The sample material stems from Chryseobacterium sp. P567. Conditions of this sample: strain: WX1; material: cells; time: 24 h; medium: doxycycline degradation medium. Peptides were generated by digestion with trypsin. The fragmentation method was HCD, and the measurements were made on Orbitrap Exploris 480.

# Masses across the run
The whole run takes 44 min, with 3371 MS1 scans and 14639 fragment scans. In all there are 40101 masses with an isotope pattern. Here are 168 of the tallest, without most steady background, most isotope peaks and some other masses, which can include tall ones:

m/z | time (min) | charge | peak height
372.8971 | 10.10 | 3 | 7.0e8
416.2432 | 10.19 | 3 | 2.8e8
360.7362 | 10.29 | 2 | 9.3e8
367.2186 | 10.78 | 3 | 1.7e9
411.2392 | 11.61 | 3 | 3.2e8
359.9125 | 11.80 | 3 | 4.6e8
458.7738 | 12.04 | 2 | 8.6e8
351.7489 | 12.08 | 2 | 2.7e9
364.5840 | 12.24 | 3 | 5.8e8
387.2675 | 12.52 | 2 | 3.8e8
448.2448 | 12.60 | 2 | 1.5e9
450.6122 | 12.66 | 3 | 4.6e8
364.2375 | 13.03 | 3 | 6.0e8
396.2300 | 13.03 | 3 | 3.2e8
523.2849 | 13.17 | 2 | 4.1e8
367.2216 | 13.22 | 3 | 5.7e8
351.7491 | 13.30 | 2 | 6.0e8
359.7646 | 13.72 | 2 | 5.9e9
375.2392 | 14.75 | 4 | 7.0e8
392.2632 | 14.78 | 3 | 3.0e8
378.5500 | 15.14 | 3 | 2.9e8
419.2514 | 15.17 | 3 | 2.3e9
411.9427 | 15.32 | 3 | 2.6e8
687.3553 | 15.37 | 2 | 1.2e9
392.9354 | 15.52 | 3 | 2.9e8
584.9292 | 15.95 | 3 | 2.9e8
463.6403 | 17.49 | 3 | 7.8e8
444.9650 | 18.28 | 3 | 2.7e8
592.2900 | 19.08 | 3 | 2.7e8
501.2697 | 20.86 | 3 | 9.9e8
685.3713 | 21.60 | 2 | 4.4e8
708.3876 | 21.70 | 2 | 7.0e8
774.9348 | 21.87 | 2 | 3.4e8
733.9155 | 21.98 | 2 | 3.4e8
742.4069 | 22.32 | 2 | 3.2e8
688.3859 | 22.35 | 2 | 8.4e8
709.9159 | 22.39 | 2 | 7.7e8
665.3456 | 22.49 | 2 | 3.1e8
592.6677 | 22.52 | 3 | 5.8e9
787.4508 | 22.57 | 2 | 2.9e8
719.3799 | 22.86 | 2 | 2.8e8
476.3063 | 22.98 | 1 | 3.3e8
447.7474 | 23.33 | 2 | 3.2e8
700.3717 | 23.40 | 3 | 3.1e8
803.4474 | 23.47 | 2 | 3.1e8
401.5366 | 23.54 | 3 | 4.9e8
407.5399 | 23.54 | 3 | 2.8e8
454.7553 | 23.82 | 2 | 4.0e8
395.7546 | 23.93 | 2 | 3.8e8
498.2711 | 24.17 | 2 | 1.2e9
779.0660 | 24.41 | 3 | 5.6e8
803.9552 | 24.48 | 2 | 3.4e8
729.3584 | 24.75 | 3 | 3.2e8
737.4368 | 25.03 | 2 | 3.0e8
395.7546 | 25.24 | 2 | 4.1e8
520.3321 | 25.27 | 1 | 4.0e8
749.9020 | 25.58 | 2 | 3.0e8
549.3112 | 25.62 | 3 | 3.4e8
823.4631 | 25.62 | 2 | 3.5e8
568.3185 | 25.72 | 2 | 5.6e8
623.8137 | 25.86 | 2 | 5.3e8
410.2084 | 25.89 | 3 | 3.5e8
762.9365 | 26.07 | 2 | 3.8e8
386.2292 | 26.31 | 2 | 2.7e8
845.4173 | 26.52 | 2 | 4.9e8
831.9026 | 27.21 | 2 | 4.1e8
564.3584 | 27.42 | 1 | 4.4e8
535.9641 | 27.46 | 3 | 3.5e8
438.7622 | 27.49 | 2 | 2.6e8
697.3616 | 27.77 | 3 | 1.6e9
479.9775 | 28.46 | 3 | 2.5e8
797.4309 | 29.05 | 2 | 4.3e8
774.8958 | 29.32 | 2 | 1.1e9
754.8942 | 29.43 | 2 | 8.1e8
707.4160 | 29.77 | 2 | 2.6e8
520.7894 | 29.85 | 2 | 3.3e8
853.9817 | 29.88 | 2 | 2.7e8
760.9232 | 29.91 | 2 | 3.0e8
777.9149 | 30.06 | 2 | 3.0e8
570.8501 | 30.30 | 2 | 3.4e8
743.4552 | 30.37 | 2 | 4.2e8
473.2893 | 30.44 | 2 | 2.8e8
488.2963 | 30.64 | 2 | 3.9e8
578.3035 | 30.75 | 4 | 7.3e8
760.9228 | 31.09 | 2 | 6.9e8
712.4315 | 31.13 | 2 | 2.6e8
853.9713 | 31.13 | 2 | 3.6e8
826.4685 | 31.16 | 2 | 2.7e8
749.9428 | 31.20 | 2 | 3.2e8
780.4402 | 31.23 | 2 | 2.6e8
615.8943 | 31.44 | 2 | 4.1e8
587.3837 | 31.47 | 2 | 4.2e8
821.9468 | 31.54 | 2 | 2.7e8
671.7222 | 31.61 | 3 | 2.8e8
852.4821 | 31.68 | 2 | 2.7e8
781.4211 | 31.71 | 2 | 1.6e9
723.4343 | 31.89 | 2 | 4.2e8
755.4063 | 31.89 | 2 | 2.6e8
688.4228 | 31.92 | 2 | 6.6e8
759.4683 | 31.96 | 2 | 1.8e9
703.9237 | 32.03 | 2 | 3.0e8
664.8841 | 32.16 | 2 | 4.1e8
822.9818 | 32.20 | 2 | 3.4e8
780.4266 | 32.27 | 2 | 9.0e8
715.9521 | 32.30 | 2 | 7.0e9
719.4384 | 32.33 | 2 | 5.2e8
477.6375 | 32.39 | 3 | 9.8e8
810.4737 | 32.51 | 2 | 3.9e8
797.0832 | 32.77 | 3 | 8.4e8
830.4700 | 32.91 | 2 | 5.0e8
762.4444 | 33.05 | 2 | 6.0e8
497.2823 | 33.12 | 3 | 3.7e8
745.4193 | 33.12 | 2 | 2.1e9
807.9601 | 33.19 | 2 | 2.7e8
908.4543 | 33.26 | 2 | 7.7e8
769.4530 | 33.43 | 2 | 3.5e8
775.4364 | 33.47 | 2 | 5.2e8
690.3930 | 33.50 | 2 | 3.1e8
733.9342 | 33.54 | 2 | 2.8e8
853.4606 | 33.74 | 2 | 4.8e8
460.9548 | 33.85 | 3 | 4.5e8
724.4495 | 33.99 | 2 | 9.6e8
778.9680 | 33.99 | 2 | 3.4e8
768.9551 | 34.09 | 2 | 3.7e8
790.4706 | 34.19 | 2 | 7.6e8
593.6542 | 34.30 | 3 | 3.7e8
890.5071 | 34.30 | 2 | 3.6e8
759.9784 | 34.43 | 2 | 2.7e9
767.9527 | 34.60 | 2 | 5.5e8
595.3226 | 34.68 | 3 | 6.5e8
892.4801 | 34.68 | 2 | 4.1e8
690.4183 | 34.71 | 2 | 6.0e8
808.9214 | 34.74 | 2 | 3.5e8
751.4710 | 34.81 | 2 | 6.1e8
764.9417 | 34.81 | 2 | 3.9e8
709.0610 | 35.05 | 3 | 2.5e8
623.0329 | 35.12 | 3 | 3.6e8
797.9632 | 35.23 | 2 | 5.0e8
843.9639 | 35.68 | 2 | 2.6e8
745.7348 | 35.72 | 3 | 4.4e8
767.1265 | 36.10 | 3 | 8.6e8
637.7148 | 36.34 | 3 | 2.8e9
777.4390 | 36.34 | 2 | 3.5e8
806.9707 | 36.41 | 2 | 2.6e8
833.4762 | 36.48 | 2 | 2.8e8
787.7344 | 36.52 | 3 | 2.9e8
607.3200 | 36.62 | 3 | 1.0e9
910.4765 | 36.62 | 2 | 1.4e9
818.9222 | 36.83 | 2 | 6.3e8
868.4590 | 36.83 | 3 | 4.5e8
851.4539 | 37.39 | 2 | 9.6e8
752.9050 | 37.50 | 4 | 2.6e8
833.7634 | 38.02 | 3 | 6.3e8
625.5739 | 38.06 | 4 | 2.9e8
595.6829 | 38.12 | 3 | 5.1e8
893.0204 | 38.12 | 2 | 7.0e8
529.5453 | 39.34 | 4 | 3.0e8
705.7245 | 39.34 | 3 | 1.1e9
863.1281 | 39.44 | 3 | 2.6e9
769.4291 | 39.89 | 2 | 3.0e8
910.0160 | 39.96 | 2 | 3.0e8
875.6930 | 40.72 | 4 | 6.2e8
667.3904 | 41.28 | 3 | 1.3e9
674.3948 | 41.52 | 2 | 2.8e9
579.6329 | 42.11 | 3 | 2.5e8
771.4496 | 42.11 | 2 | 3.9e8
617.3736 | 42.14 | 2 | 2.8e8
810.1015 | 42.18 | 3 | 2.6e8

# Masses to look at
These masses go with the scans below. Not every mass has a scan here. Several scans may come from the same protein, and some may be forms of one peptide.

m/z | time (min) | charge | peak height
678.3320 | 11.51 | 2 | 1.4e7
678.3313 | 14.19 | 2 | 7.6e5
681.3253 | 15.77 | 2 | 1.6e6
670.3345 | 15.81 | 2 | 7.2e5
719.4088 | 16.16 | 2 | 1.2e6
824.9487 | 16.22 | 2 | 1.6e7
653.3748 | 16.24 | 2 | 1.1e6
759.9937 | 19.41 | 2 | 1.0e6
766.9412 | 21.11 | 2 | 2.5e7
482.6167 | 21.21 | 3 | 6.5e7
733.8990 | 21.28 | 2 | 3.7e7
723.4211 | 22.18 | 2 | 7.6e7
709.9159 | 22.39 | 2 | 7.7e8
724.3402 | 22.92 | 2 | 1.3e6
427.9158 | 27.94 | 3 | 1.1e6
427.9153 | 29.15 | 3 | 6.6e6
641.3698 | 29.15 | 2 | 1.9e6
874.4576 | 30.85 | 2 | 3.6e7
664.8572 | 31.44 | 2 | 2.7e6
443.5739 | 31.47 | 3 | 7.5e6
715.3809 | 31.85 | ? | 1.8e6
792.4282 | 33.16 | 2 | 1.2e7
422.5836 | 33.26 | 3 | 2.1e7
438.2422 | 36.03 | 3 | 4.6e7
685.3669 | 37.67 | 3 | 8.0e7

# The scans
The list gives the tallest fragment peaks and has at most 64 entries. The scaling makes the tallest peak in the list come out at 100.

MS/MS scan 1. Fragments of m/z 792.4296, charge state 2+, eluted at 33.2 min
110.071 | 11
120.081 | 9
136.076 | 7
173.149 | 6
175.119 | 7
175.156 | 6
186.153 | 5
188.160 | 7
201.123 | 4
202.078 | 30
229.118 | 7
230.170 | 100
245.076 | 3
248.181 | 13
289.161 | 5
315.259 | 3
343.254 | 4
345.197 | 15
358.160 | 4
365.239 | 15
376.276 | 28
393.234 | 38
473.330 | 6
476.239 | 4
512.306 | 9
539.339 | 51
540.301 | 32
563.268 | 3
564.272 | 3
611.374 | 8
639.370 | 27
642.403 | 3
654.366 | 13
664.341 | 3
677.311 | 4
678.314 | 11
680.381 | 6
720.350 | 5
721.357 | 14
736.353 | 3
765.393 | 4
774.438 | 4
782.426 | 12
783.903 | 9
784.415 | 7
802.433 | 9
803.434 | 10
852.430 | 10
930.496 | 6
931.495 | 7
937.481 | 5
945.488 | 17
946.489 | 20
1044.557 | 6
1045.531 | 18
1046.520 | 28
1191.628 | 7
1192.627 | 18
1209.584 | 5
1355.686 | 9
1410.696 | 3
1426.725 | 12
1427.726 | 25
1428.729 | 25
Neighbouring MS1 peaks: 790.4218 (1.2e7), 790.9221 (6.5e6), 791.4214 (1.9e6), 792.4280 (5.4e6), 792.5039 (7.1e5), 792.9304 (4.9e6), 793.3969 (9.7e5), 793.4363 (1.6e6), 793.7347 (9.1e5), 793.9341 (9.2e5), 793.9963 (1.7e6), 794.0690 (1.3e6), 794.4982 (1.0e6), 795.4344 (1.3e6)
Interpretation: (tmt)-YFVYQDYK(tmt)
Conf.: 99%
Other candidates: none in contention
Fragment matches: 120.08 -> imm(F) | 136.08 -> imm(Y) | 230.17 -> cleaved tag | 365.24 -> a(1) | 376.28 -> y(1) | 393.23 -> b(1) | 512.31 -> a(2) | 539.34 -> y(2) | 540.30 -> b(2) | 611.37 -> a(3) | 639.37 -> b(3) | 654.37 -> y(3) | 765.39 -> y(4)-NH3 | 774.44 -> a(4) | 782.43 -> y(4) | 802.43 -> b(4) | 930.50 -> b(5) | 945.49 -> y(5) | 946.49 -> y(5) isotope | 1044.56 -> y(6) | 1191.63 -> y(7)

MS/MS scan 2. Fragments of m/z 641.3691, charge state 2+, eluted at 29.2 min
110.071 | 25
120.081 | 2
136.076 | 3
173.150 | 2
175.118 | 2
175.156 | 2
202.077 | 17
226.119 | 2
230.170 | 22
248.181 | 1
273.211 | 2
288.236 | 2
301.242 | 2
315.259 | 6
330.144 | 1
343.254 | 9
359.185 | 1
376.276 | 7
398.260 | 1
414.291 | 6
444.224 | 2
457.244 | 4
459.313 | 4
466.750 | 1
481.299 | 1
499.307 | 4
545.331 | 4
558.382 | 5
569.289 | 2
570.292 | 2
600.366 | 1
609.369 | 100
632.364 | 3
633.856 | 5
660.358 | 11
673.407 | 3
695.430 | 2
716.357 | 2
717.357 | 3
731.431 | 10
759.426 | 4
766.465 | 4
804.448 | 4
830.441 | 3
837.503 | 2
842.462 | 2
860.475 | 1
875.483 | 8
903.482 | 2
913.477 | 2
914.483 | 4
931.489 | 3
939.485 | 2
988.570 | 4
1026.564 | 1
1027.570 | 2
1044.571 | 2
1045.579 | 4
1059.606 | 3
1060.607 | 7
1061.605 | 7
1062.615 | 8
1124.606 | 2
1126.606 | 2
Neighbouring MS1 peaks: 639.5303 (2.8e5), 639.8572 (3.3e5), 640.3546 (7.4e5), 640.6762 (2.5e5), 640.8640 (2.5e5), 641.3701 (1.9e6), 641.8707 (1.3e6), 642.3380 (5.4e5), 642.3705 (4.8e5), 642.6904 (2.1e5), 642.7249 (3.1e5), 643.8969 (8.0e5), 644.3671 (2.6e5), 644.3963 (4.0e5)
Interpretation: (tmt)-LAMDVM(ox)K(tmt)
Conf.: 90%
Other candidates: none in contention
Fragment matches: 230.17 -> cleaved tag | 315.26 -> a(1) | 343.25 -> b(1) | 376.28 -> y(1) | 414.29 -> b(2) | 459.31 -> y(2)-CH4SO | 545.33 -> b(3) | 558.38 -> y(3)-CH4SO | 609.37 -> p-CH4SO^2 | 632.36 -> p-H2O^2 | 660.36 -> b(4) | 673.41 -> y(4)-CH4SO | 731.43 -> a(5) | 759.43 -> b(5) | 804.45 -> y(5)-CH4SO | 842.46 -> b(6)-CH4SO | 875.48 -> y(6)-CH4SO | 939.49 -> y(6)

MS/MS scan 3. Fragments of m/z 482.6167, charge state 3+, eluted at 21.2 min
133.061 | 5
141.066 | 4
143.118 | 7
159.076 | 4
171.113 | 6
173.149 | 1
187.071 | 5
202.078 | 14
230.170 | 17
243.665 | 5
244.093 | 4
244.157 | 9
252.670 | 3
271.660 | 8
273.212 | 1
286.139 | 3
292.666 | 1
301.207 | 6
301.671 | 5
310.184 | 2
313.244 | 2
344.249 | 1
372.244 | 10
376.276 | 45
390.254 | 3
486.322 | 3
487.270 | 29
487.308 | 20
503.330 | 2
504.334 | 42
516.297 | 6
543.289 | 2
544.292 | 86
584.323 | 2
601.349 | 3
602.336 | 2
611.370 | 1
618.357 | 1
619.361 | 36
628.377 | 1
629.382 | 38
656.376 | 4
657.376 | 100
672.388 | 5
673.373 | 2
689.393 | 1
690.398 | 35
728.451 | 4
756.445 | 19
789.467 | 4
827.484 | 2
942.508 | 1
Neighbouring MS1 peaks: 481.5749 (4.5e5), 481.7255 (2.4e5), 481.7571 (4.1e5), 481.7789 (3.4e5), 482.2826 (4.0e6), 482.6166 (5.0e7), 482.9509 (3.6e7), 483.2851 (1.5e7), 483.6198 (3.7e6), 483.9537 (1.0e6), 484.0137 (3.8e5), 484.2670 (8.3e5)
Interpretation: (tmt)-AAN(deam)GIVADQK(tmt)
Conf.: 99%
Other candidates: none in contention
Fragment matches: 143.12 -> int. GI-CO | 159.08 -> int. AN(deam)-CO | 171.11 -> int. GI | 187.07 -> int. AN(deam) | 230.17 -> cleaved tag | 244.09 -> int. DQ | 244.16 -> y(2)-NH3^2 | 252.67 -> y(2)^2 | 273.21 -> a(1) | 286.14 -> int. N(deam)GI | 301.21 -> b(1) | 301.67 -> y(3)-NH3^2 | 310.18 -> y(3)^2 | 344.25 -> a(2) | 372.24 -> b(2) | 376.28 -> y(1) | 486.32 -> y(2)-H2O | 487.27 -> b(3) | 487.31 -> y(2)-NH3 | 504.33 -> y(2) | 516.30 -> a(4) | 544.29 -> b(4) | 601.35 -> y(3)-H2O | 602.34 -> y(3)-NH3 | 619.36 -> y(3) | 629.38 -> a(5) | 657.38 -> b(5) | 672.39 -> y(4)-H2O | 673.37 -> y(4)-NH3 | 690.40 -> y(4) | 728.45 -> a(6) | 756.45 -> b(6) | 789.47 -> y(5) | 827.48 -> b(7) | 942.51 -> b(8)

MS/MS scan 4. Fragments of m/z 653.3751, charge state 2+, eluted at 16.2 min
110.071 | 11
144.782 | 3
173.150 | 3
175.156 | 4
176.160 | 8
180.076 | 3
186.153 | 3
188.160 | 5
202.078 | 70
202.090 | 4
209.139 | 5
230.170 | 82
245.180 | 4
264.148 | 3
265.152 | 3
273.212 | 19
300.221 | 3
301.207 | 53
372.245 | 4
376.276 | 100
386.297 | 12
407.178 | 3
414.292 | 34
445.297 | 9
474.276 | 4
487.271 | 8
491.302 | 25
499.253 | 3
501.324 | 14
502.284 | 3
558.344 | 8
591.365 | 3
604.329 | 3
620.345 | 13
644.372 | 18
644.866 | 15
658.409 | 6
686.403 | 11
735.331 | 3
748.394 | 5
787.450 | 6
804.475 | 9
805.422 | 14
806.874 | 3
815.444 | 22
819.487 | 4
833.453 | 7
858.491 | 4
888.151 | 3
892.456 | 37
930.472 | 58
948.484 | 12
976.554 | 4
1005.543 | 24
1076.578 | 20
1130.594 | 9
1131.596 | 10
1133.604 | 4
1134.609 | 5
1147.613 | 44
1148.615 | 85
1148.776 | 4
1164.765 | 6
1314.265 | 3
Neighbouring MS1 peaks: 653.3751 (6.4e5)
Interpretation: (tmt)-AISGQEN(deam)K(tmt)
Conf.: 99%
Other candidates: none in contention
Fragment matches: 230.17 -> cleaved tag | 273.21 -> a(1) | 301.21 -> b(1) | 376.28 -> y(1) | 386.30 -> a(2) | 414.29 -> b(2) | 474.28 -> y(2)-NH3 | 491.30 -> y(2) | 501.32 -> b(3) | 558.34 -> b(4) | 620.35 -> y(3) | 644.37 -> p-H2O^2 | 644.87 -> p-NH3^2 | 658.41 -> a(5) | 686.40 -> b(5) | 787.45 -> a(6) | 805.42 -> y(5) | 815.44 -> b(6) | 892.46 -> y(6) | 930.47 -> b(7) | 1005.54 -> y(7)

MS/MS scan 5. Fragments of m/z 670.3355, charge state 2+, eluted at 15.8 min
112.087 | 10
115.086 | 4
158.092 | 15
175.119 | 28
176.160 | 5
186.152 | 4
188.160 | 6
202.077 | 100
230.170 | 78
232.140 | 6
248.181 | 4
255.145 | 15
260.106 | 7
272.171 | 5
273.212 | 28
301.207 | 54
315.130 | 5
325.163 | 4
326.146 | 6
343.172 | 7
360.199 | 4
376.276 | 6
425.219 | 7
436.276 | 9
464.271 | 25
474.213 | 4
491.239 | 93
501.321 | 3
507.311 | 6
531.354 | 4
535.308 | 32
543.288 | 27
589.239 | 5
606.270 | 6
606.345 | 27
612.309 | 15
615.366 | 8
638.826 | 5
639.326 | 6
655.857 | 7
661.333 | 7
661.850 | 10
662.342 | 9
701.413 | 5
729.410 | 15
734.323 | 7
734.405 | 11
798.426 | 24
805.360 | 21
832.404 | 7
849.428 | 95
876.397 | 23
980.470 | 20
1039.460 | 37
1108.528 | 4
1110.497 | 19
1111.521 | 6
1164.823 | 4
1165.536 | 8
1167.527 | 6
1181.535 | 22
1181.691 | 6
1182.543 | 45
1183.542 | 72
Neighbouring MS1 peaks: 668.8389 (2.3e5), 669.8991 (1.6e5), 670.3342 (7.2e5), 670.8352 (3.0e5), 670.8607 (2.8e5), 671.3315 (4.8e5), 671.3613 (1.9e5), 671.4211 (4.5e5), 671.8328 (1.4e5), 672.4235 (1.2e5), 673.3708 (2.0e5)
Interpretation: (tmt)-AYAAQDMQGR
Conf.: 99%
Other candidates: none in contention
Fragment matches: 112.09 -> imm(R-NH3) | 158.09 -> y(1)-NH3 | 175.12 -> y(1) | 230.17 -> cleaved tag | 232.14 -> y(2) | 260.11 -> int. MQ | 273.21 -> a(1) | 301.21 -> b(1) | 315.13 -> int. AQD | 343.17 -> y(3)-NH3 | 360.20 -> y(3) | 436.28 -> a(2) | 464.27 -> b(2) | 474.21 -> y(4)-NH3 | 491.24 -> y(4) | 507.31 -> a(3) | 535.31 -> b(3) | 589.24 -> y(5)-NH3 | 606.27 -> y(5) | 606.35 -> b(4) | 661.33 -> p-H2O^2 | 734.32 -> y(6) | 734.41 -> b(5) | 805.36 -> y(7) | 832.40 -> b(6)-NH3 | 849.43 -> b(6) | 876.40 -> y(8) | 980.47 -> b(7) | 1039.46 -> y(9) | 1108.53 -> b(8)

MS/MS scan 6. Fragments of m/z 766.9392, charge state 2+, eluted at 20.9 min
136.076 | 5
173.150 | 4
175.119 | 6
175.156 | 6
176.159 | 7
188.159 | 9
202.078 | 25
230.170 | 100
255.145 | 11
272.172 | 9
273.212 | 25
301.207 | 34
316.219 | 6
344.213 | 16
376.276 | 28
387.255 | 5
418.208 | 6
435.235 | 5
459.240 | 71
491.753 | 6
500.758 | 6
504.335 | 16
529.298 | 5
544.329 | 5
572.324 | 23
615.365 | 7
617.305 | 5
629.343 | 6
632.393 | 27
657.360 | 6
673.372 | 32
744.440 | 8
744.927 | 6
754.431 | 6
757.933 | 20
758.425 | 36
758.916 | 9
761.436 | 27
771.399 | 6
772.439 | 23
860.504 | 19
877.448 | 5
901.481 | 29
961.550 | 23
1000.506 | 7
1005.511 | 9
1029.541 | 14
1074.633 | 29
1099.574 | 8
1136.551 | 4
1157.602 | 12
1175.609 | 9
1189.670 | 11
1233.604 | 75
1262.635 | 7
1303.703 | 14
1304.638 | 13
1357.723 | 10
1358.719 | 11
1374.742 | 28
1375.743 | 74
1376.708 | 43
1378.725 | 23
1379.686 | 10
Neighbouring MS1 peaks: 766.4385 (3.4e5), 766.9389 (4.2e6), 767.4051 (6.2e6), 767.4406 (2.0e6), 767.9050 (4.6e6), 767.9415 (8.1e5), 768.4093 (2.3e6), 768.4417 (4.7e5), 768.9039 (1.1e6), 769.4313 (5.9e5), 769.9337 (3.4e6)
Interpretation: unidentified

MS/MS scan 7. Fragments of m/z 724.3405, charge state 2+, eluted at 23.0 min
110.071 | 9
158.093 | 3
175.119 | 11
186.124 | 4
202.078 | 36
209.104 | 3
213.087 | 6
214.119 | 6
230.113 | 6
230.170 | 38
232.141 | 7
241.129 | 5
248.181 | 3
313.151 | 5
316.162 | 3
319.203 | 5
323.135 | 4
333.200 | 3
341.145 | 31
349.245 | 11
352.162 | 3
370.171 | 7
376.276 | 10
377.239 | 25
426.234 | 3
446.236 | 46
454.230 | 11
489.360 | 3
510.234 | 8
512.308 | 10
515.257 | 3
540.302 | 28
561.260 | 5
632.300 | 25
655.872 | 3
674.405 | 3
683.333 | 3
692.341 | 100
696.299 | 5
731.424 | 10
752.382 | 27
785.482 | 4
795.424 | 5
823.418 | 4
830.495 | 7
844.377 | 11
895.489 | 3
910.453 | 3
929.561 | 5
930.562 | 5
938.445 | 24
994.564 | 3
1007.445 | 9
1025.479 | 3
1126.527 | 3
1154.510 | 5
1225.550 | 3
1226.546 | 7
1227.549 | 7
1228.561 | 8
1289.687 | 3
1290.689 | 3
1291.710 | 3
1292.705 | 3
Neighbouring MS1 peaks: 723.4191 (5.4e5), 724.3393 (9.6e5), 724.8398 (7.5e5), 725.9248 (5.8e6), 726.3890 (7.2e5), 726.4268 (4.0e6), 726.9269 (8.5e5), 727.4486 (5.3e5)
Interpretation: (tmt)-FYPDAN(deam)STM(ox)R
Conf.: 99%
Other candidates: none in contention
Fragment matches: 158.09 -> y(1)-NH3 | 175.12 -> y(1) | 230.17 -> cleaved tag | 349.25 -> a(1) | 377.24 -> b(1) | 446.24 -> y(4)-CH4SO | 510.23 -> y(4) | 512.31 -> a(2) | 540.30 -> b(2) | 561.26 -> y(5)-CH4SO | 632.30 -> y(6)-CH4SO | 692.34 -> p-CH4SO^2 | 696.30 -> y(6) | 752.38 -> b(4) | 795.42 -> a(5) | 823.42 -> b(5) | 844.38 -> y(8)-CH4SO | 910.45 -> a(6) | 938.45 -> b(6) | 1007.45 -> y(9)-CH4SO | 1025.48 -> b(7) | 1126.53 -> b(8)

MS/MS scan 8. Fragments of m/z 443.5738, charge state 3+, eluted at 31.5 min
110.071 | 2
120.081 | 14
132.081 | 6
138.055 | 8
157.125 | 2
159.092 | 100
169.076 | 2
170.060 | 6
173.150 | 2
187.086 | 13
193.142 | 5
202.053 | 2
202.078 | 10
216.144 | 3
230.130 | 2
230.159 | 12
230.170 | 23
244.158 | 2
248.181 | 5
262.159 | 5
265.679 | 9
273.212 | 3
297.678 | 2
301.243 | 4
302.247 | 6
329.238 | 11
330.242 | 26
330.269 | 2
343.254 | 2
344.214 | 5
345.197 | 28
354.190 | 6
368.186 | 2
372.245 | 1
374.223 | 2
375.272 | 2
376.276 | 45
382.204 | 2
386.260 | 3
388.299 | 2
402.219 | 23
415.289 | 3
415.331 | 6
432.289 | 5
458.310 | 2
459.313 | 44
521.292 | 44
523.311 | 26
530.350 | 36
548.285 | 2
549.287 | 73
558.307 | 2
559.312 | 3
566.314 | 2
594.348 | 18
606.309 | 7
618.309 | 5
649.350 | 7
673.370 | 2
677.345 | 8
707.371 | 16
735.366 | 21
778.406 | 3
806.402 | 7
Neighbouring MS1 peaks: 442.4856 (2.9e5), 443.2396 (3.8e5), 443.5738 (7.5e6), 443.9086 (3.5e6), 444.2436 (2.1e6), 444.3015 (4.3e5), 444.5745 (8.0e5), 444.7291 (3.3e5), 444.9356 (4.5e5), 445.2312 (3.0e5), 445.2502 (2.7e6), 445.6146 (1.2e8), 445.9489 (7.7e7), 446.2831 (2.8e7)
Interpretation: (tmt)-N(deam)GFWAM(ox)K(tmt)
Conf.: 99%
Other candidates: none in contention
Fragment matches: 120.08 -> imm(F) | 159.09 -> imm(W) | 230.16 -> y(2)-CH4SO^2 | 230.17 -> cleaved tag | 262.16 -> y(2)^2 | 265.68 -> y(3)-CH4SO^2 | 297.68 -> y(3)^2 | 345.20 -> b(1) | 374.22 -> a(2) | 376.28 -> y(1) | 382.20 -> y(4)-NH3^2 | 402.22 -> b(2) | 459.31 -> y(2)-CH4SO | 521.29 -> a(3) | 523.31 -> y(2) | 530.35 -> y(3)-CH4SO | 549.29 -> b(3) | 594.35 -> y(3) | 707.37 -> a(4) | 735.37 -> b(4) | 778.41 -> a(5) | 806.40 -> b(5)

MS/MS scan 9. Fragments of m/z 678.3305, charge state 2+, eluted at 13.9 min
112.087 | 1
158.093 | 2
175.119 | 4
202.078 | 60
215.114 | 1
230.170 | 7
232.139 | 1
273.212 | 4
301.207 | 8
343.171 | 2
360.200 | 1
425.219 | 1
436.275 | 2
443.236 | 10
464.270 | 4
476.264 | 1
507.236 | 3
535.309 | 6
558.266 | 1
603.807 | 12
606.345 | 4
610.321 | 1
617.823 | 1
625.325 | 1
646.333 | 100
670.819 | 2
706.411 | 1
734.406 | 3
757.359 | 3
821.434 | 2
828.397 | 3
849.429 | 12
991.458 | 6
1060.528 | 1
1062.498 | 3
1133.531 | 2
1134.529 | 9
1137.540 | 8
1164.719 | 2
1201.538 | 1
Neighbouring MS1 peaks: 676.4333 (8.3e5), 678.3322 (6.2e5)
Compared with scan 5, this peptide measures about 15.99 Da heavier. Shared peaks include scan 5's b(2), b(3), b(4), b(5), b(6), y(1), y(2) and y(3). Moved by the same mass: scan 5's y(4) to 507.24.
Interpretation: (tmt)-AYAAQDM(ox)QGR
Conf.: 99%
Other candidates: none in contention
Fragment matches: 112.09 -> imm(R-NH3) | 158.09 -> y(1)-NH3 | 175.12 -> y(1) | 215.11 -> y(2)-NH3 | 230.17 -> cleaved tag | 232.14 -> y(2) | 273.21 -> a(1) | 301.21 -> b(1) | 343.17 -> y(3)-NH3 | 360.20 -> y(3) | 436.28 -> a(2) | 443.24 -> y(4)-CH4SO | 464.27 -> b(2) | 507.24 -> y(4) | 535.31 -> b(3) | 558.27 -> y(5)-CH4SO | 606.35 -> b(4) | 646.33 -> p-CH4SO^2 | 706.41 -> a(5) | 734.41 -> b(5) | 757.36 -> y(7)-CH4SO | 821.43 -> a(6) | 828.40 -> y(8)-CH4SO | 849.43 -> b(6) | 991.46 -> y(9)-CH4SO | 1060.53 -> b(8)-CH4SO

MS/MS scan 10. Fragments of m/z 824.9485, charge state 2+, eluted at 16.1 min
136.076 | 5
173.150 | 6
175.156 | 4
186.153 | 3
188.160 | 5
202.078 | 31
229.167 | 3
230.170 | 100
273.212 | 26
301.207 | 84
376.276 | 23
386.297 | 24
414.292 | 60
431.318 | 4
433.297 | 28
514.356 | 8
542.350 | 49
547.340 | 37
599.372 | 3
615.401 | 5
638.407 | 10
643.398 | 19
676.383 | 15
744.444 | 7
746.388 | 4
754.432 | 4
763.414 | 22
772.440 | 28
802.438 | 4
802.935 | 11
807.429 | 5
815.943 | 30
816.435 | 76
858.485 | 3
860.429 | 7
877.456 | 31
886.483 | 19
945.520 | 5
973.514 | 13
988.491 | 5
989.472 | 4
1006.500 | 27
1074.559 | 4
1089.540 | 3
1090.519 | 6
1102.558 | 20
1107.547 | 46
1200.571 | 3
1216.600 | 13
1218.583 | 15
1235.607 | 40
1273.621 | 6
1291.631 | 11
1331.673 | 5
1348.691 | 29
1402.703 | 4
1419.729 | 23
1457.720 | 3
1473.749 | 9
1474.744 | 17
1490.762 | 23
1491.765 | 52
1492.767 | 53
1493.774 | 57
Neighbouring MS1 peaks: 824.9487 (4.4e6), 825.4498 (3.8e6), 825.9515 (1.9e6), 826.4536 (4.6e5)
Interpretation: (tmt)-AIQTENSENGK(tmt)
Conf.: 99%
Other candidates: none in contention
Fragment matches: 230.17 -> cleaved tag | 273.21 -> a(1) | 301.21 -> b(1) | 376.28 -> y(1) | 386.30 -> a(2) | 414.29 -> b(2) | 433.30 -> y(2) | 514.36 -> a(3) | 542.35 -> b(3) | 547.34 -> y(3) | 615.40 -> a(4) | 643.40 -> b(4) | 676.38 -> y(4) | 744.44 -> a(5) | 746.39 -> y(5)-NH3 | 754.43 -> b(5)-H2O | 763.41 -> y(5) | 772.44 -> b(5) | 815.94 -> p-H2O^2 | 816.44 -> p-NH3^2 | 858.49 -> a(6) | 860.43 -> y(6)-NH3 | 877.46 -> y(6) | 886.48 -> b(6) | 945.52 -> a(7) | 973.51 -> b(7) | 988.49 -> y(7)-H2O | 989.47 -> y(7)-NH3 | 1006.50 -> y(7) | 1074.56 -> a(8) | 1089.54 -> y(8)-H2O | 1090.52 -> y(8)-NH3 | 1102.56 -> b(8) | 1107.55 -> y(8) | 1216.60 -> b(9) | 1218.58 -> y(9)-NH3 | 1235.61 -> y(9) | 1273.62 -> b(10) | 1331.67 -> y(10)-NH3 | 1348.69 -> y(10)

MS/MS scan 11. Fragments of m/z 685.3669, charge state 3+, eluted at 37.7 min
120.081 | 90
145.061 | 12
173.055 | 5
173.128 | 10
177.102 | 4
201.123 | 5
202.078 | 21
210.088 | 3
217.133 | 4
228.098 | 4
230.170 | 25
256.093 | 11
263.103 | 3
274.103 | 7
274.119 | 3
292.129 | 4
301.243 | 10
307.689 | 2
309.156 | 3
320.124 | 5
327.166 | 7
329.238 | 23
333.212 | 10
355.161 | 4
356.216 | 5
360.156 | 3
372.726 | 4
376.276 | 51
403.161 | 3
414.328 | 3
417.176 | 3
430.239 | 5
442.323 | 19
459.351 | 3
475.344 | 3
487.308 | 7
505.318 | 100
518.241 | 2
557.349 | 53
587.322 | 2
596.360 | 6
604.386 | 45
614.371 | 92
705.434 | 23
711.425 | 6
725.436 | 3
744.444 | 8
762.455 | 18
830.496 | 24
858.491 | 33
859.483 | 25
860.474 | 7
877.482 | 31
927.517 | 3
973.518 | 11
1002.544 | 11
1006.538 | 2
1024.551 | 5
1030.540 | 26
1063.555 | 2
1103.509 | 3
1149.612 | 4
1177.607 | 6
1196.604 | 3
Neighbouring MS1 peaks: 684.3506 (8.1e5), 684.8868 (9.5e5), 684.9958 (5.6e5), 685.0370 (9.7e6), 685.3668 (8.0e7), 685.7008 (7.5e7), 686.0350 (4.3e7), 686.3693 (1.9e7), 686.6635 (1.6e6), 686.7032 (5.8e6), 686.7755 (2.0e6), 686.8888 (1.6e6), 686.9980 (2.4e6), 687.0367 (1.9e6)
Interpretation: (tmt)-VIDGPFN(deam)GFN(deam)GTVEK(tmt)
Conf.: 98%
Other candidates: none in contention
Fragment matches: 120.08 -> imm(F) | 145.06 -> int. DG-CO | 173.06 -> int. DG | 173.13 -> int. TV-CO | 201.12 -> int. TV | 230.17 -> cleaved tag | 256.09 -> int. N(deam)GT-H2O | 263.10 -> int. FN(deam) | 274.10 -> int. N(deam)GT | 301.24 -> a(1) | 320.12 -> int. FN(deam)G | 329.24 -> b(1) | 360.16 -> int. PFN(deam) | 372.73 -> y(5)-H2O^2 | 376.28 -> y(1) | 414.33 -> a(2) | 417.18 -> int. DGPF | 430.24 -> y(6)-H2O^2 | 442.32 -> b(2) | 487.31 -> y(2)-H2O | 505.32 -> y(2) | 557.35 -> b(3) | 596.36 -> b(4)-H2O | 604.39 -> y(3) | 614.37 -> b(4) | 705.43 -> y(4) | 711.43 -> b(5) | 744.44 -> y(5)-H2O | 762.46 -> y(5) | 830.50 -> a(6) | 858.49 -> b(6) | 877.48 -> y(6) | 973.52 -> b(7) | 1002.54 -> a(8) | 1006.54 -> y(7)-H2O | 1024.55 -> y(7) | 1030.54 -> b(8) | 1063.56 -> y(8)-H2O | 1149.61 -> a(9) | 1177.61 -> b(9) | 1196.60 -> y(9)

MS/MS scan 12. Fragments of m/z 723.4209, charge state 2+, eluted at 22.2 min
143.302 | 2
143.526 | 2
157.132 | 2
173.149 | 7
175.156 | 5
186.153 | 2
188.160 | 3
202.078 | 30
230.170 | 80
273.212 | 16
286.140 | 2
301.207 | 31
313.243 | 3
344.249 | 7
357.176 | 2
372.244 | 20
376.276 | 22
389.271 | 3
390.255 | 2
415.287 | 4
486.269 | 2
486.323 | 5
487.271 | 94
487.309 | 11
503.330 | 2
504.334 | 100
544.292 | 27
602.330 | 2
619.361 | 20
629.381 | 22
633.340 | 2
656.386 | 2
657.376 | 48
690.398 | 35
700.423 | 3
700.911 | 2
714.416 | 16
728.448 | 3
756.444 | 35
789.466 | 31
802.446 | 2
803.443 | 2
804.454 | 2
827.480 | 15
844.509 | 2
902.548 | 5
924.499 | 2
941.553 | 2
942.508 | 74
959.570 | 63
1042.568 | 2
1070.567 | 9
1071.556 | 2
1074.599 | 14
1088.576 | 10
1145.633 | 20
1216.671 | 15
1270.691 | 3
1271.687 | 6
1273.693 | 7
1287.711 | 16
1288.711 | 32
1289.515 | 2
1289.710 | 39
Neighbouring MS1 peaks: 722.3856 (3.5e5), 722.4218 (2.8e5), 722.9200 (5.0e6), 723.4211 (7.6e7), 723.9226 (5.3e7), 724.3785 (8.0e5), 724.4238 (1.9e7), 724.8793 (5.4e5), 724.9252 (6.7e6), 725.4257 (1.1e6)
Same neutral mass as scan 3, in a different charge state. Recurring here: that scan's b(6), b(7), b(8), y(1), y(2), y(3), y(4) and y(5).
Interpretation: (tmt)-AAN(deam)GIVADQK(tmt)
Conf.: 99%
Other candidates: none in contention
Fragment matches: 230.17 -> cleaved tag | 273.21 -> a(1) | 286.14 -> int. N(deam)GI | 301.21 -> b(1) | 344.25 -> a(2) | 357.18 -> int. AN(deam)GI | 372.24 -> b(2) | 376.28 -> y(1) | 486.32 -> y(2)-H2O | 487.27 -> b(3) | 487.31 -> y(2)-NH3 | 504.33 -> y(2) | 544.29 -> b(4) | 602.33 -> y(3)-NH3 | 619.36 -> y(3) | 629.38 -> a(5) | 657.38 -> b(5) | 690.40 -> y(4) | 714.42 -> p-H2O^2 | 728.45 -> a(6) | 756.44 -> b(6) | 789.47 -> y(5) | 827.48 -> b(7) | 902.55 -> y(6) | 924.50 -> b(8)-H2O | 941.55 -> y(7)-H2O | 942.51 -> b(8) | 959.57 -> y(7) | 1042.57 -> a(9) | 1070.57 -> b(9) | 1074.60 -> y(8) | 1145.63 -> y(9)

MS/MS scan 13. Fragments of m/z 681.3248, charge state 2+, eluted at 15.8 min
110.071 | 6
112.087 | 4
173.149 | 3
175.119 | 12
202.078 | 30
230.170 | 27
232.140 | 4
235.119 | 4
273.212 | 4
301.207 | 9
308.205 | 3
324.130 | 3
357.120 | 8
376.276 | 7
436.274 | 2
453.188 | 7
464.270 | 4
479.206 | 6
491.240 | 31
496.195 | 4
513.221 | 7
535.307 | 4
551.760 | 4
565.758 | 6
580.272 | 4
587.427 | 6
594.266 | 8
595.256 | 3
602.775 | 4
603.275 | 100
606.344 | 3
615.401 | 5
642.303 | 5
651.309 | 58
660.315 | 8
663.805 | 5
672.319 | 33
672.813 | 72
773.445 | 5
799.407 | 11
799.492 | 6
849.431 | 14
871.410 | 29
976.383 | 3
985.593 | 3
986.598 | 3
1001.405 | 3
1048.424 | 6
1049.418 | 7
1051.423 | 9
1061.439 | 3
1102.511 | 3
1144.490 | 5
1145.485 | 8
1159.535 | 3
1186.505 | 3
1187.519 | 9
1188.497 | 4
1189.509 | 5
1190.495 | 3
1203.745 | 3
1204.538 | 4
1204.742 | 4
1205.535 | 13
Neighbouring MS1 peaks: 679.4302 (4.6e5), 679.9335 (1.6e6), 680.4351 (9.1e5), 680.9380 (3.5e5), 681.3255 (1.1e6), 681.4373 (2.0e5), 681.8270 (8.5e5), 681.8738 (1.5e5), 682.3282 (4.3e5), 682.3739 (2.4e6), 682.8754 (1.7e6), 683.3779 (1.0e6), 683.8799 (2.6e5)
Compared with scan 5, this peptide measures about 21.98 Da heavier. Recurring here: scan 5's b(1), b(2), b(3), b(4), y(1), y(2) and y(4). Shifted by that mass: scan 5's b(6) to 871.41, y(9) to 1061.44.
Interpretation: (tmt)-AYAAQDMQGR and a sodium ion in place of a proton (+21.982 Da), position not fixed by the fragments
Conf.: 90%
Other candidates: none in contention
Fragment matches: 112.09 -> imm(R-NH3) | 175.12 -> y(1) | 230.17 -> cleaved tag | 232.14 -> y(2) | 273.21 -> a(1) | 301.21 -> b(1) | 436.27 -> a(2) | 464.27 -> b(2) | 491.24 -> y(4) | 535.31 -> b(3) | 606.34 -> b(4) | 672.32 -> p-H2O^2 | 672.81 -> p-NH3^2 | 871.41 -> b(6) | 1061.44 -> y(9)

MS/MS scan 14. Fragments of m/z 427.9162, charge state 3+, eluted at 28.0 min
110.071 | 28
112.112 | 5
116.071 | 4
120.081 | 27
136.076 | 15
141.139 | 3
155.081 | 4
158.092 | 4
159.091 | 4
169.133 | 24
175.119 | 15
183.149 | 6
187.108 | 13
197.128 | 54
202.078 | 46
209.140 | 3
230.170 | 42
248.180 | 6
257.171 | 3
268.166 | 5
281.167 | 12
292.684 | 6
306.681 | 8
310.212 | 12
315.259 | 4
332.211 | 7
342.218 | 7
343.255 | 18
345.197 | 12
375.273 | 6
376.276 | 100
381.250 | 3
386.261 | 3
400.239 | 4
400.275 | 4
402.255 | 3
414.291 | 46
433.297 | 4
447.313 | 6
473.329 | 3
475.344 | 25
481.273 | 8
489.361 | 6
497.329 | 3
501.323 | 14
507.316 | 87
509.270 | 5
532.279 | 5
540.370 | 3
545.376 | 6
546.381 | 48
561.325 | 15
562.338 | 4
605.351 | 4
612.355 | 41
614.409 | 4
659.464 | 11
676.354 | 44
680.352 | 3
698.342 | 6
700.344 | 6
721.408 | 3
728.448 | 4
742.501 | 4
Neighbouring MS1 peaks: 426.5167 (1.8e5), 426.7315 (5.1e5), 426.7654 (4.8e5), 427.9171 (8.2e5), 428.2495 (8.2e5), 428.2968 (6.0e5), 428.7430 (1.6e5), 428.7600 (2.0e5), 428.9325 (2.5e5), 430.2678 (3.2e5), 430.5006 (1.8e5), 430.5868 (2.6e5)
The same neutral mass as scan 2, at another charge. A modification may sit on another residue here, which would move the fragments between the two sites. Recurring here: scan 2's b(1), b(2) and y(1).
Interpretation: (tmt)-LAM(ox)DVMK(tmt)
Conf.: 99%
Other candidates: none in contention
Fragment matches: 230.17 -> cleaved tag | 315.26 -> a(1) | 343.26 -> b(1) | 376.28 -> y(1) | 414.29 -> b(2) | 497.33 -> b(3)-CH4SO | 507.32 -> y(2) | 561.33 -> b(3) | 612.36 -> b(4)-CH4SO | 676.35 -> b(4) | 721.41 -> y(4)

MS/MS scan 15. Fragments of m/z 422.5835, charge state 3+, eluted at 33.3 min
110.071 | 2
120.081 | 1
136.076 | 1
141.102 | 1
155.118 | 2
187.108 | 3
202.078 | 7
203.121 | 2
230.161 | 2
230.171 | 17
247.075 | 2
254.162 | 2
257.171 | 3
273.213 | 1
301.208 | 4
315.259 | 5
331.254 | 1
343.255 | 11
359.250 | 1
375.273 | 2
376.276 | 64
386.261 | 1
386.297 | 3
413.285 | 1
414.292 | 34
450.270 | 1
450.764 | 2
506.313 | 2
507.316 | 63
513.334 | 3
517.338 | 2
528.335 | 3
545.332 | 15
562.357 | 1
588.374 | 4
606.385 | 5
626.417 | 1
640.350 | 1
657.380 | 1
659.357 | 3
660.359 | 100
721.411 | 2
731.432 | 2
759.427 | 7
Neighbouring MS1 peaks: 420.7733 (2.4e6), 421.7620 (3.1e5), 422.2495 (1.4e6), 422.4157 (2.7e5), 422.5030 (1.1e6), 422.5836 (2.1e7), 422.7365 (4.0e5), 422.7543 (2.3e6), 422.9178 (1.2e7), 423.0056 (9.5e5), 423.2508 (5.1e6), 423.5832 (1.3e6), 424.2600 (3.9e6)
Against scan 2, the neutral mass is about 15.99 Da lighter. Shared peaks include scan 2's b(1), b(2), b(3), b(4), b(5) and y(1).
Interpretation: (tmt)-LAMDVMK(tmt)
Conf.: 98%
Other candidates: none in contention
Fragment matches: 230.17 -> cleaved tag | 247.08 -> int. MD | 254.16 -> y(2)^2 | 315.26 -> a(1) | 343.26 -> b(1) | 359.25 -> y(1)-NH3 | 376.28 -> y(1) | 386.30 -> a(2) | 414.29 -> b(2) | 507.32 -> y(2) | 517.34 -> a(3) | 545.33 -> b(3) | 588.37 -> y(3)-H2O | 606.39 -> y(3) | 660.36 -> b(4) | 721.41 -> y(4) | 731.43 -> a(5) | 759.43 -> b(5)

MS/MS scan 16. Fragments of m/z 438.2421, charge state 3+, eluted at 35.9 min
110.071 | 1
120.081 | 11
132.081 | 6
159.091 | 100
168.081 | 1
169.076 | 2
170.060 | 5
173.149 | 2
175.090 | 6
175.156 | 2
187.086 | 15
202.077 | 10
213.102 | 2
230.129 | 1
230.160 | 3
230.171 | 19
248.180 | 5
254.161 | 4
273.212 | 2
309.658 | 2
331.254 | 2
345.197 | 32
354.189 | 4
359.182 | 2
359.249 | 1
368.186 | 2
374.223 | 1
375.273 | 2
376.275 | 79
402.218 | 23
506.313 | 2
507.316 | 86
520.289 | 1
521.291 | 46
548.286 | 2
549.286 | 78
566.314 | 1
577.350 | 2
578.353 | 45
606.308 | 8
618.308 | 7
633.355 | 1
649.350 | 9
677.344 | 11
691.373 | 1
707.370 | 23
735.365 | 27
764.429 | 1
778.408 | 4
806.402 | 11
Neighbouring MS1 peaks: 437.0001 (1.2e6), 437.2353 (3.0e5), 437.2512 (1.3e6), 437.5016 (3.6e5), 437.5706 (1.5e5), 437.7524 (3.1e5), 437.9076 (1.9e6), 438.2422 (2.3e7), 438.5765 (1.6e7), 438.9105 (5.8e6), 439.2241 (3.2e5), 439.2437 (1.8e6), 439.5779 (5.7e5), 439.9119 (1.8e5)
Against scan 8, this peptide measures about 16.00 Da lighter. The peaks in common include scan 8's b(1), b(2), b(3), b(4), b(5) and y(1). Shifted by that mass, divided by the ion's charge: that scan's y(2) to 507.32, y(2)^2 to 254.16, y(3) to 578.35.
Interpretation: (tmt)-N(deam)GFWAMK(tmt)
Conf.: 99%
Other candidates: none in contention
Fragment matches: 120.08 -> imm(F) | 159.09 -> imm(W) | 230.17 -> cleaved tag | 254.16 -> y(2)^2 | 345.20 -> b(1) | 359.25 -> y(1)-NH3 | 374.22 -> a(2) | 376.28 -> y(1) | 402.22 -> b(2) | 507.32 -> y(2) | 521.29 -> a(3) | 549.29 -> b(3) | 578.35 -> y(3) | 707.37 -> a(4) | 735.37 -> b(4) | 764.43 -> y(4) | 778.41 -> a(5) | 806.40 -> b(5)

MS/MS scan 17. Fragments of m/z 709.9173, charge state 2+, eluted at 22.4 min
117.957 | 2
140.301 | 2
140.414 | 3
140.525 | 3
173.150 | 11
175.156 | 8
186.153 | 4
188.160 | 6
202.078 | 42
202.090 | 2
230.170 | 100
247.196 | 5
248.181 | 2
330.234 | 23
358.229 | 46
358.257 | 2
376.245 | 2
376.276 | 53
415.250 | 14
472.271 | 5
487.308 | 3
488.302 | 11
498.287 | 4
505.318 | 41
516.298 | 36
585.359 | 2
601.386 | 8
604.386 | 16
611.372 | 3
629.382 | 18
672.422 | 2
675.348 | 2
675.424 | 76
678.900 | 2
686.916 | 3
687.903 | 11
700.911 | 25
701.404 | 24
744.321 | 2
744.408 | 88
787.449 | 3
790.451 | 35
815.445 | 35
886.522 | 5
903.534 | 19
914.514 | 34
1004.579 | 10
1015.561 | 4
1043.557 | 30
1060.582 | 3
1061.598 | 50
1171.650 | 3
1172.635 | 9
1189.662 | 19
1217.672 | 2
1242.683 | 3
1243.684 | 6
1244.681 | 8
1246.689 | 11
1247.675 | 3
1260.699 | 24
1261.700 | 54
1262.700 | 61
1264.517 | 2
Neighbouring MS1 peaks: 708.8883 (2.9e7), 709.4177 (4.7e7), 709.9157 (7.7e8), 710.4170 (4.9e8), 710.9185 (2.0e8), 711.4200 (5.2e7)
Interpretation: (tmt)-QGTIDAVEK(tmt)
Conf.: 99%
Other candidates: none in contention
Fragment matches: 230.17 -> cleaved tag | 330.23 -> a(1) | 358.23 -> b(1) | 376.28 -> y(1) | 415.25 -> b(2) | 487.31 -> y(2)-H2O | 488.30 -> a(3) | 498.29 -> b(3)-H2O | 505.32 -> y(2) | 516.30 -> b(3) | 601.39 -> a(4) | 604.39 -> y(3) | 611.37 -> b(4)-H2O | 629.38 -> b(4) | 675.42 -> y(4) | 700.91 -> p-H2O^2 | 701.40 -> p-NH3^2 | 744.41 -> b(5) | 787.45 -> a(6) | 790.45 -> y(5) | 815.45 -> b(6) | 886.52 -> a(7) | 903.53 -> y(6) | 914.51 -> b(7) | 1004.58 -> y(7) | 1015.56 -> a(8) | 1043.56 -> b(8) | 1061.60 -> y(8)

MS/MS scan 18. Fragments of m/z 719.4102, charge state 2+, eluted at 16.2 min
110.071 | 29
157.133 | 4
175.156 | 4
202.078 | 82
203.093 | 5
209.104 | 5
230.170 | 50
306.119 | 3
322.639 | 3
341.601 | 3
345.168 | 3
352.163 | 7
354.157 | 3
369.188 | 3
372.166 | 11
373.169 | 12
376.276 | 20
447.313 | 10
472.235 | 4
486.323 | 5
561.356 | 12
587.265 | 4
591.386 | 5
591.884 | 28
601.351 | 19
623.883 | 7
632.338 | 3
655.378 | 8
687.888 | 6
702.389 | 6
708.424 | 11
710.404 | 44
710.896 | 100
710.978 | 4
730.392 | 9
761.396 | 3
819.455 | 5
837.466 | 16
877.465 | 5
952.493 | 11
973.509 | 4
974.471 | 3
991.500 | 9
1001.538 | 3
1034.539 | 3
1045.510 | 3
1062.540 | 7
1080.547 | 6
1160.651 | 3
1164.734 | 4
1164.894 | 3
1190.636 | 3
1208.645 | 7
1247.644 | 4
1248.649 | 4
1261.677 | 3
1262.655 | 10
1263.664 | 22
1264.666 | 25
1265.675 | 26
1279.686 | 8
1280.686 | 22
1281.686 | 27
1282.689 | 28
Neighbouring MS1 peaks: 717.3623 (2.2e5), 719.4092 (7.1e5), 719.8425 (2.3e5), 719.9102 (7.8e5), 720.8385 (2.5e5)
Interpretation: QK(tmt)DEFNAK(tmt)
Conf.: 99%
Other candidates: none in contention
Fragment matches: 230.17 -> cleaved tag | 376.28 -> y(1) | 447.31 -> y(2) | 486.32 -> b(2) | 561.36 -> y(3) | 601.35 -> b(3) | 655.38 -> y(7)^2 | 708.42 -> y(4) | 710.40 -> p-H2O^2 | 710.90 -> p-NH3^2 | 730.39 -> b(4) | 819.46 -> y(5)-H2O | 837.47 -> y(5) | 877.47 -> b(5) | 952.49 -> y(6) | 974.47 -> b(6)-NH3 | 991.50 -> b(6) | 1034.54 -> a(7) | 1045.51 -> b(7)-NH3 | 1062.54 -> b(7)

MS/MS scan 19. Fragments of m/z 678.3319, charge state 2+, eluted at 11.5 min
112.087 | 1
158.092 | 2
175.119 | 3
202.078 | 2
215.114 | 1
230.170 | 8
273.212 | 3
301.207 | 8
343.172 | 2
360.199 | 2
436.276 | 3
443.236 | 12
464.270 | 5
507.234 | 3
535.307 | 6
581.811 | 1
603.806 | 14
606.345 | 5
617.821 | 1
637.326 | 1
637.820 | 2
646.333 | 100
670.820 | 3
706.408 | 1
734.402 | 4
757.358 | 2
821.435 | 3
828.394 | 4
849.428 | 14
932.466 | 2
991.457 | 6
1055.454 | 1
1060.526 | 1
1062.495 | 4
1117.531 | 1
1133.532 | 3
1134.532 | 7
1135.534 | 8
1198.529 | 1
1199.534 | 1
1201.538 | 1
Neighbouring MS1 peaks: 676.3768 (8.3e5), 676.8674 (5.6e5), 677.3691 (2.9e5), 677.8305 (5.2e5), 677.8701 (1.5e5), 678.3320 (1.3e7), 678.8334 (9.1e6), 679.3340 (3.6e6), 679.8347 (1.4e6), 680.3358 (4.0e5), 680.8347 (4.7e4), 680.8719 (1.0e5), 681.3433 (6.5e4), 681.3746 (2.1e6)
Same precursor as scan 9, but 2 min earlier. Shared peaks include that scan's b(2), b(3), b(4), b(5), b(6), y(1), y(3) and y(4).
Interpretation: (tmt)-AYAAQDM(ox)QGR
Conf.: 99%
Other candidates: none in contention
Fragment matches: 112.09 -> imm(R-NH3) | 158.09 -> y(1)-NH3 | 175.12 -> y(1) | 215.11 -> y(2)-NH3 | 230.17 -> cleaved tag | 273.21 -> a(1) | 301.21 -> b(1) | 343.17 -> y(3)-NH3 | 360.20 -> y(3) | 436.28 -> a(2) | 443.24 -> y(4)-CH4SO | 464.27 -> b(2) | 507.23 -> y(4) | 535.31 -> b(3) | 606.35 -> b(4) | 646.33 -> p-CH4SO^2 | 706.41 -> a(5) | 734.40 -> b(5) | 757.36 -> y(7)-CH4SO | 821.44 -> a(6) | 828.39 -> y(8)-CH4SO | 849.43 -> b(6) | 932.47 -> b(7)-CH4SO | 991.46 -> y(9)-CH4SO | 1055.45 -> y(9) | 1060.53 -> b(8)-CH4SO

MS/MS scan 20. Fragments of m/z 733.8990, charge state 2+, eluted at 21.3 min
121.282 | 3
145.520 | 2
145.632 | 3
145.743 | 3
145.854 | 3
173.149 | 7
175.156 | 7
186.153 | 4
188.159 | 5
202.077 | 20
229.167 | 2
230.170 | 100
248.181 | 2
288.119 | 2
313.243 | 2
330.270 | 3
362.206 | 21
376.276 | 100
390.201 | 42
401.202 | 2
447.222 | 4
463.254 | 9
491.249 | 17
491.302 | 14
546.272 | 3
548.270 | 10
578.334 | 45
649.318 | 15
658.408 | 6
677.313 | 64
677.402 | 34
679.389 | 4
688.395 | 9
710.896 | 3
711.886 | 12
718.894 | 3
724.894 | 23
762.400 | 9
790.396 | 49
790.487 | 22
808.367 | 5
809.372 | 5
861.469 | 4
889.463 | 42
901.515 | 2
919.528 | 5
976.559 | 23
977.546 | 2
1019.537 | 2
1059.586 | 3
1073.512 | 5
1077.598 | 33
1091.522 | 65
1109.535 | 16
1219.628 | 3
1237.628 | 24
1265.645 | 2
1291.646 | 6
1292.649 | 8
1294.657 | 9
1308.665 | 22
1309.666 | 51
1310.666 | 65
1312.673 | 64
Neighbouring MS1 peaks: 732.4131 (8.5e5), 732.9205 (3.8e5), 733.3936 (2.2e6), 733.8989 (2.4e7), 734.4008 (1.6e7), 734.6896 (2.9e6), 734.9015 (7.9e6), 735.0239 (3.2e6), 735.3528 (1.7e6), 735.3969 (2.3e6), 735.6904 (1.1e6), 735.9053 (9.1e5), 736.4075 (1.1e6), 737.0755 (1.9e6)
Interpretation: (tmt)-C(cam)TGEIVSDK(tmt)
Conf.: 99%
Other candidates: none in contention
Fragment matches: 230.17 -> cleaved tag | 288.12 -> int. TGE | 362.21 -> a(1) | 376.28 -> y(1) | 390.20 -> b(1) | 401.20 -> int. TGEI | 463.25 -> a(2) | 491.25 -> b(2) | 491.30 -> y(2) | 548.27 -> b(3) | 578.33 -> y(3) | 649.32 -> a(4) | 677.31 -> b(4) | 677.40 -> y(4) | 724.89 -> p-H2O^2 | 762.40 -> a(5) | 790.40 -> b(5) | 790.49 -> y(5) | 861.47 -> a(6) | 889.46 -> b(6) | 901.52 -> y(6)-H2O | 919.53 -> y(6) | 976.56 -> y(7) | 1059.59 -> y(8)-H2O | 1073.51 -> b(8)-H2O | 1077.60 -> y(8) | 1091.52 -> b(8)

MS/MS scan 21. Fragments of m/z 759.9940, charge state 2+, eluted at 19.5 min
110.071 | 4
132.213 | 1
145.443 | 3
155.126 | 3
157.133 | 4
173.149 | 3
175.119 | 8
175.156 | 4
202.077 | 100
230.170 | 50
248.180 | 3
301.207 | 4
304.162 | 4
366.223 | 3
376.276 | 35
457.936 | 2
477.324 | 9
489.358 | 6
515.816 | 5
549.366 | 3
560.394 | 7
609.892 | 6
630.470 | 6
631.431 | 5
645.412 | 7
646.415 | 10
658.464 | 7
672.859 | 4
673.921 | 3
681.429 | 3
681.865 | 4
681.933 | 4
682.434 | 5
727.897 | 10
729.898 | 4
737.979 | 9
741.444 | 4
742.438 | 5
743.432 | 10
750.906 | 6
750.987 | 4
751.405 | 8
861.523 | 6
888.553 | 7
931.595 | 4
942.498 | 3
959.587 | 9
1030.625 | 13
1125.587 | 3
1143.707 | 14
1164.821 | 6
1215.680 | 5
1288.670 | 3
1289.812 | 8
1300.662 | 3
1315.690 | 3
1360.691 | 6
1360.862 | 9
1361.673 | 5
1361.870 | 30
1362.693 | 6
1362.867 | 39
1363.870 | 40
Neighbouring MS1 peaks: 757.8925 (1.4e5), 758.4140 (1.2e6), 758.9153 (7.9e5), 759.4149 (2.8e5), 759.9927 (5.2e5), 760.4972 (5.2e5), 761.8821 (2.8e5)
Interpretation: (tmt)-AK(tmt)TEAAIK(tmt)
Conf.: 80%
Other candidates: none in contention
Fragment matches: 230.17 -> cleaved tag | 301.21 -> b(1) | 376.28 -> y(1) | 489.36 -> y(2) | 515.82 -> b(6)^2 | 560.39 -> y(3) | 609.89 -> y(7)^2 | 630.47 -> a(2) | 631.43 -> y(4) | 658.46 -> b(2) | 750.99 -> p-H2O^2 | 861.52 -> y(6) | 888.55 -> b(4) | 931.60 -> a(5) | 959.59 -> b(5) | 1030.63 -> b(6) | 1143.71 -> b(7)

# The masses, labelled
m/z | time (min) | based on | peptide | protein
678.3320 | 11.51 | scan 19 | (tmt)-AYAAQDM(ox)QGR | Dipeptidyl-peptidase (A0A411DRR5)
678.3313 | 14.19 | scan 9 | (tmt)-AYAAQDM(ox)QGR | Dipeptidyl-peptidase (A0A411DRR5)
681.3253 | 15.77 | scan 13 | (tmt)-AYAAQDMQGR with a sodium ion in place of a proton (+21.982 Da); the site is not settled | Dipeptidyl-peptidase (A0A411DRR5)
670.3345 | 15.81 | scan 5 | (tmt)-AYAAQDMQGR | Dipeptidyl-peptidase (A0A411DRR5)
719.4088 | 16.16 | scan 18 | QK(tmt)DEFNAK(tmt) | Dipeptidyl-peptidase (A0A411DRR5)
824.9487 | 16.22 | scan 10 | (tmt)-AIQTENSENGK(tmt) | Dipeptidyl-peptidase (A0A411DRR5)
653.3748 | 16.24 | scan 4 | (tmt)-AISGQEN(deam)K(tmt) | nusG
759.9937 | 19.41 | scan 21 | (tmt)-AK(tmt)TEAAIK(tmt) (uncertain) | Dipeptidyl-peptidase (A0A411DRR5), if the peptide is right
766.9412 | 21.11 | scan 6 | unlabelled | -
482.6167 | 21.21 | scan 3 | (tmt)-AAN(deam)GIVADQK(tmt) | Dipeptidyl-peptidase (A0A411DRR5)
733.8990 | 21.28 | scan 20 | (tmt)-C(cam)TGEIVSDK(tmt) | Dipeptidyl-peptidase (A0A411DRR5)
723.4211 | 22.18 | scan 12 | (tmt)-AAN(deam)GIVADQK(tmt) | Dipeptidyl-peptidase (A0A411DRR5)
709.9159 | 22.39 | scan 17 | (tmt)-QGTIDAVEK(tmt) | Dipeptidyl-peptidase (A0A411DRR5)
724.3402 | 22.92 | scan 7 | (tmt)-FYPDAN(deam)STM(ox)R | Dipeptidyl-peptidase (A0A411DRR5)
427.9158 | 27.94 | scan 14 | (tmt)-LAM(ox)DVMK(tmt) | Dipeptidyl-peptidase (A0A411DRR5)
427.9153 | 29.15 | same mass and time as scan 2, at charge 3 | (tmt)-LAMDVM(ox)K(tmt) | Dipeptidyl-peptidase (A0A411DRR5)
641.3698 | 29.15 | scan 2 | (tmt)-LAMDVM(ox)K(tmt) | Dipeptidyl-peptidase (A0A411DRR5)
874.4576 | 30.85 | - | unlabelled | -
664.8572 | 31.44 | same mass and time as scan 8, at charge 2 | (tmt)-N(deam)GFWAM(ox)K(tmt) | Dipeptidyl-peptidase (A0A411DRR5)
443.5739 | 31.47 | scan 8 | (tmt)-N(deam)GFWAM(ox)K(tmt) | Dipeptidyl-peptidase (A0A411DRR5)
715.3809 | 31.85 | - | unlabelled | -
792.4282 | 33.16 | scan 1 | (tmt)-YFVYQDYK(tmt) | Dipeptidyl-peptidase (A0A411DRR5)
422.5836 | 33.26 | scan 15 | (tmt)-LAMDVMK(tmt) | Dipeptidyl-peptidase (A0A411DRR5)
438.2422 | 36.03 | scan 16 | (tmt)-N(deam)GFWAMK(tmt) | Dipeptidyl-peptidase (A0A411DRR5)
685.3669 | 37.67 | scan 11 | (tmt)-VIDGPFN(deam)GFN(deam)GTVEK(tmt) | nusG

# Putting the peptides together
- Scans 1, 2, 3, 5, 7, 8, 9, 10, 12, 13, 14, 15, 16, 17, 18, 19 and 20: 10 peptides of Dipeptidyl-peptidase (EU348_18435, A0A411DRR5, Chryseobacterium indologenes). These scans cover residues 68-76, 103-117, 157-167, 183-190, 298-304, 332-340, 412-421, 512-521 and 554-563 of its 734 residues. Scan 21 may belong here too.
- Scans 4 and 11: 2 peptides of Transcription termination/antitermination protein NusG (nusG, A0A0N0ZW52, Chryseobacterium indologenes). These scans cover residues 11-18 and 135-149 of its 180 residues.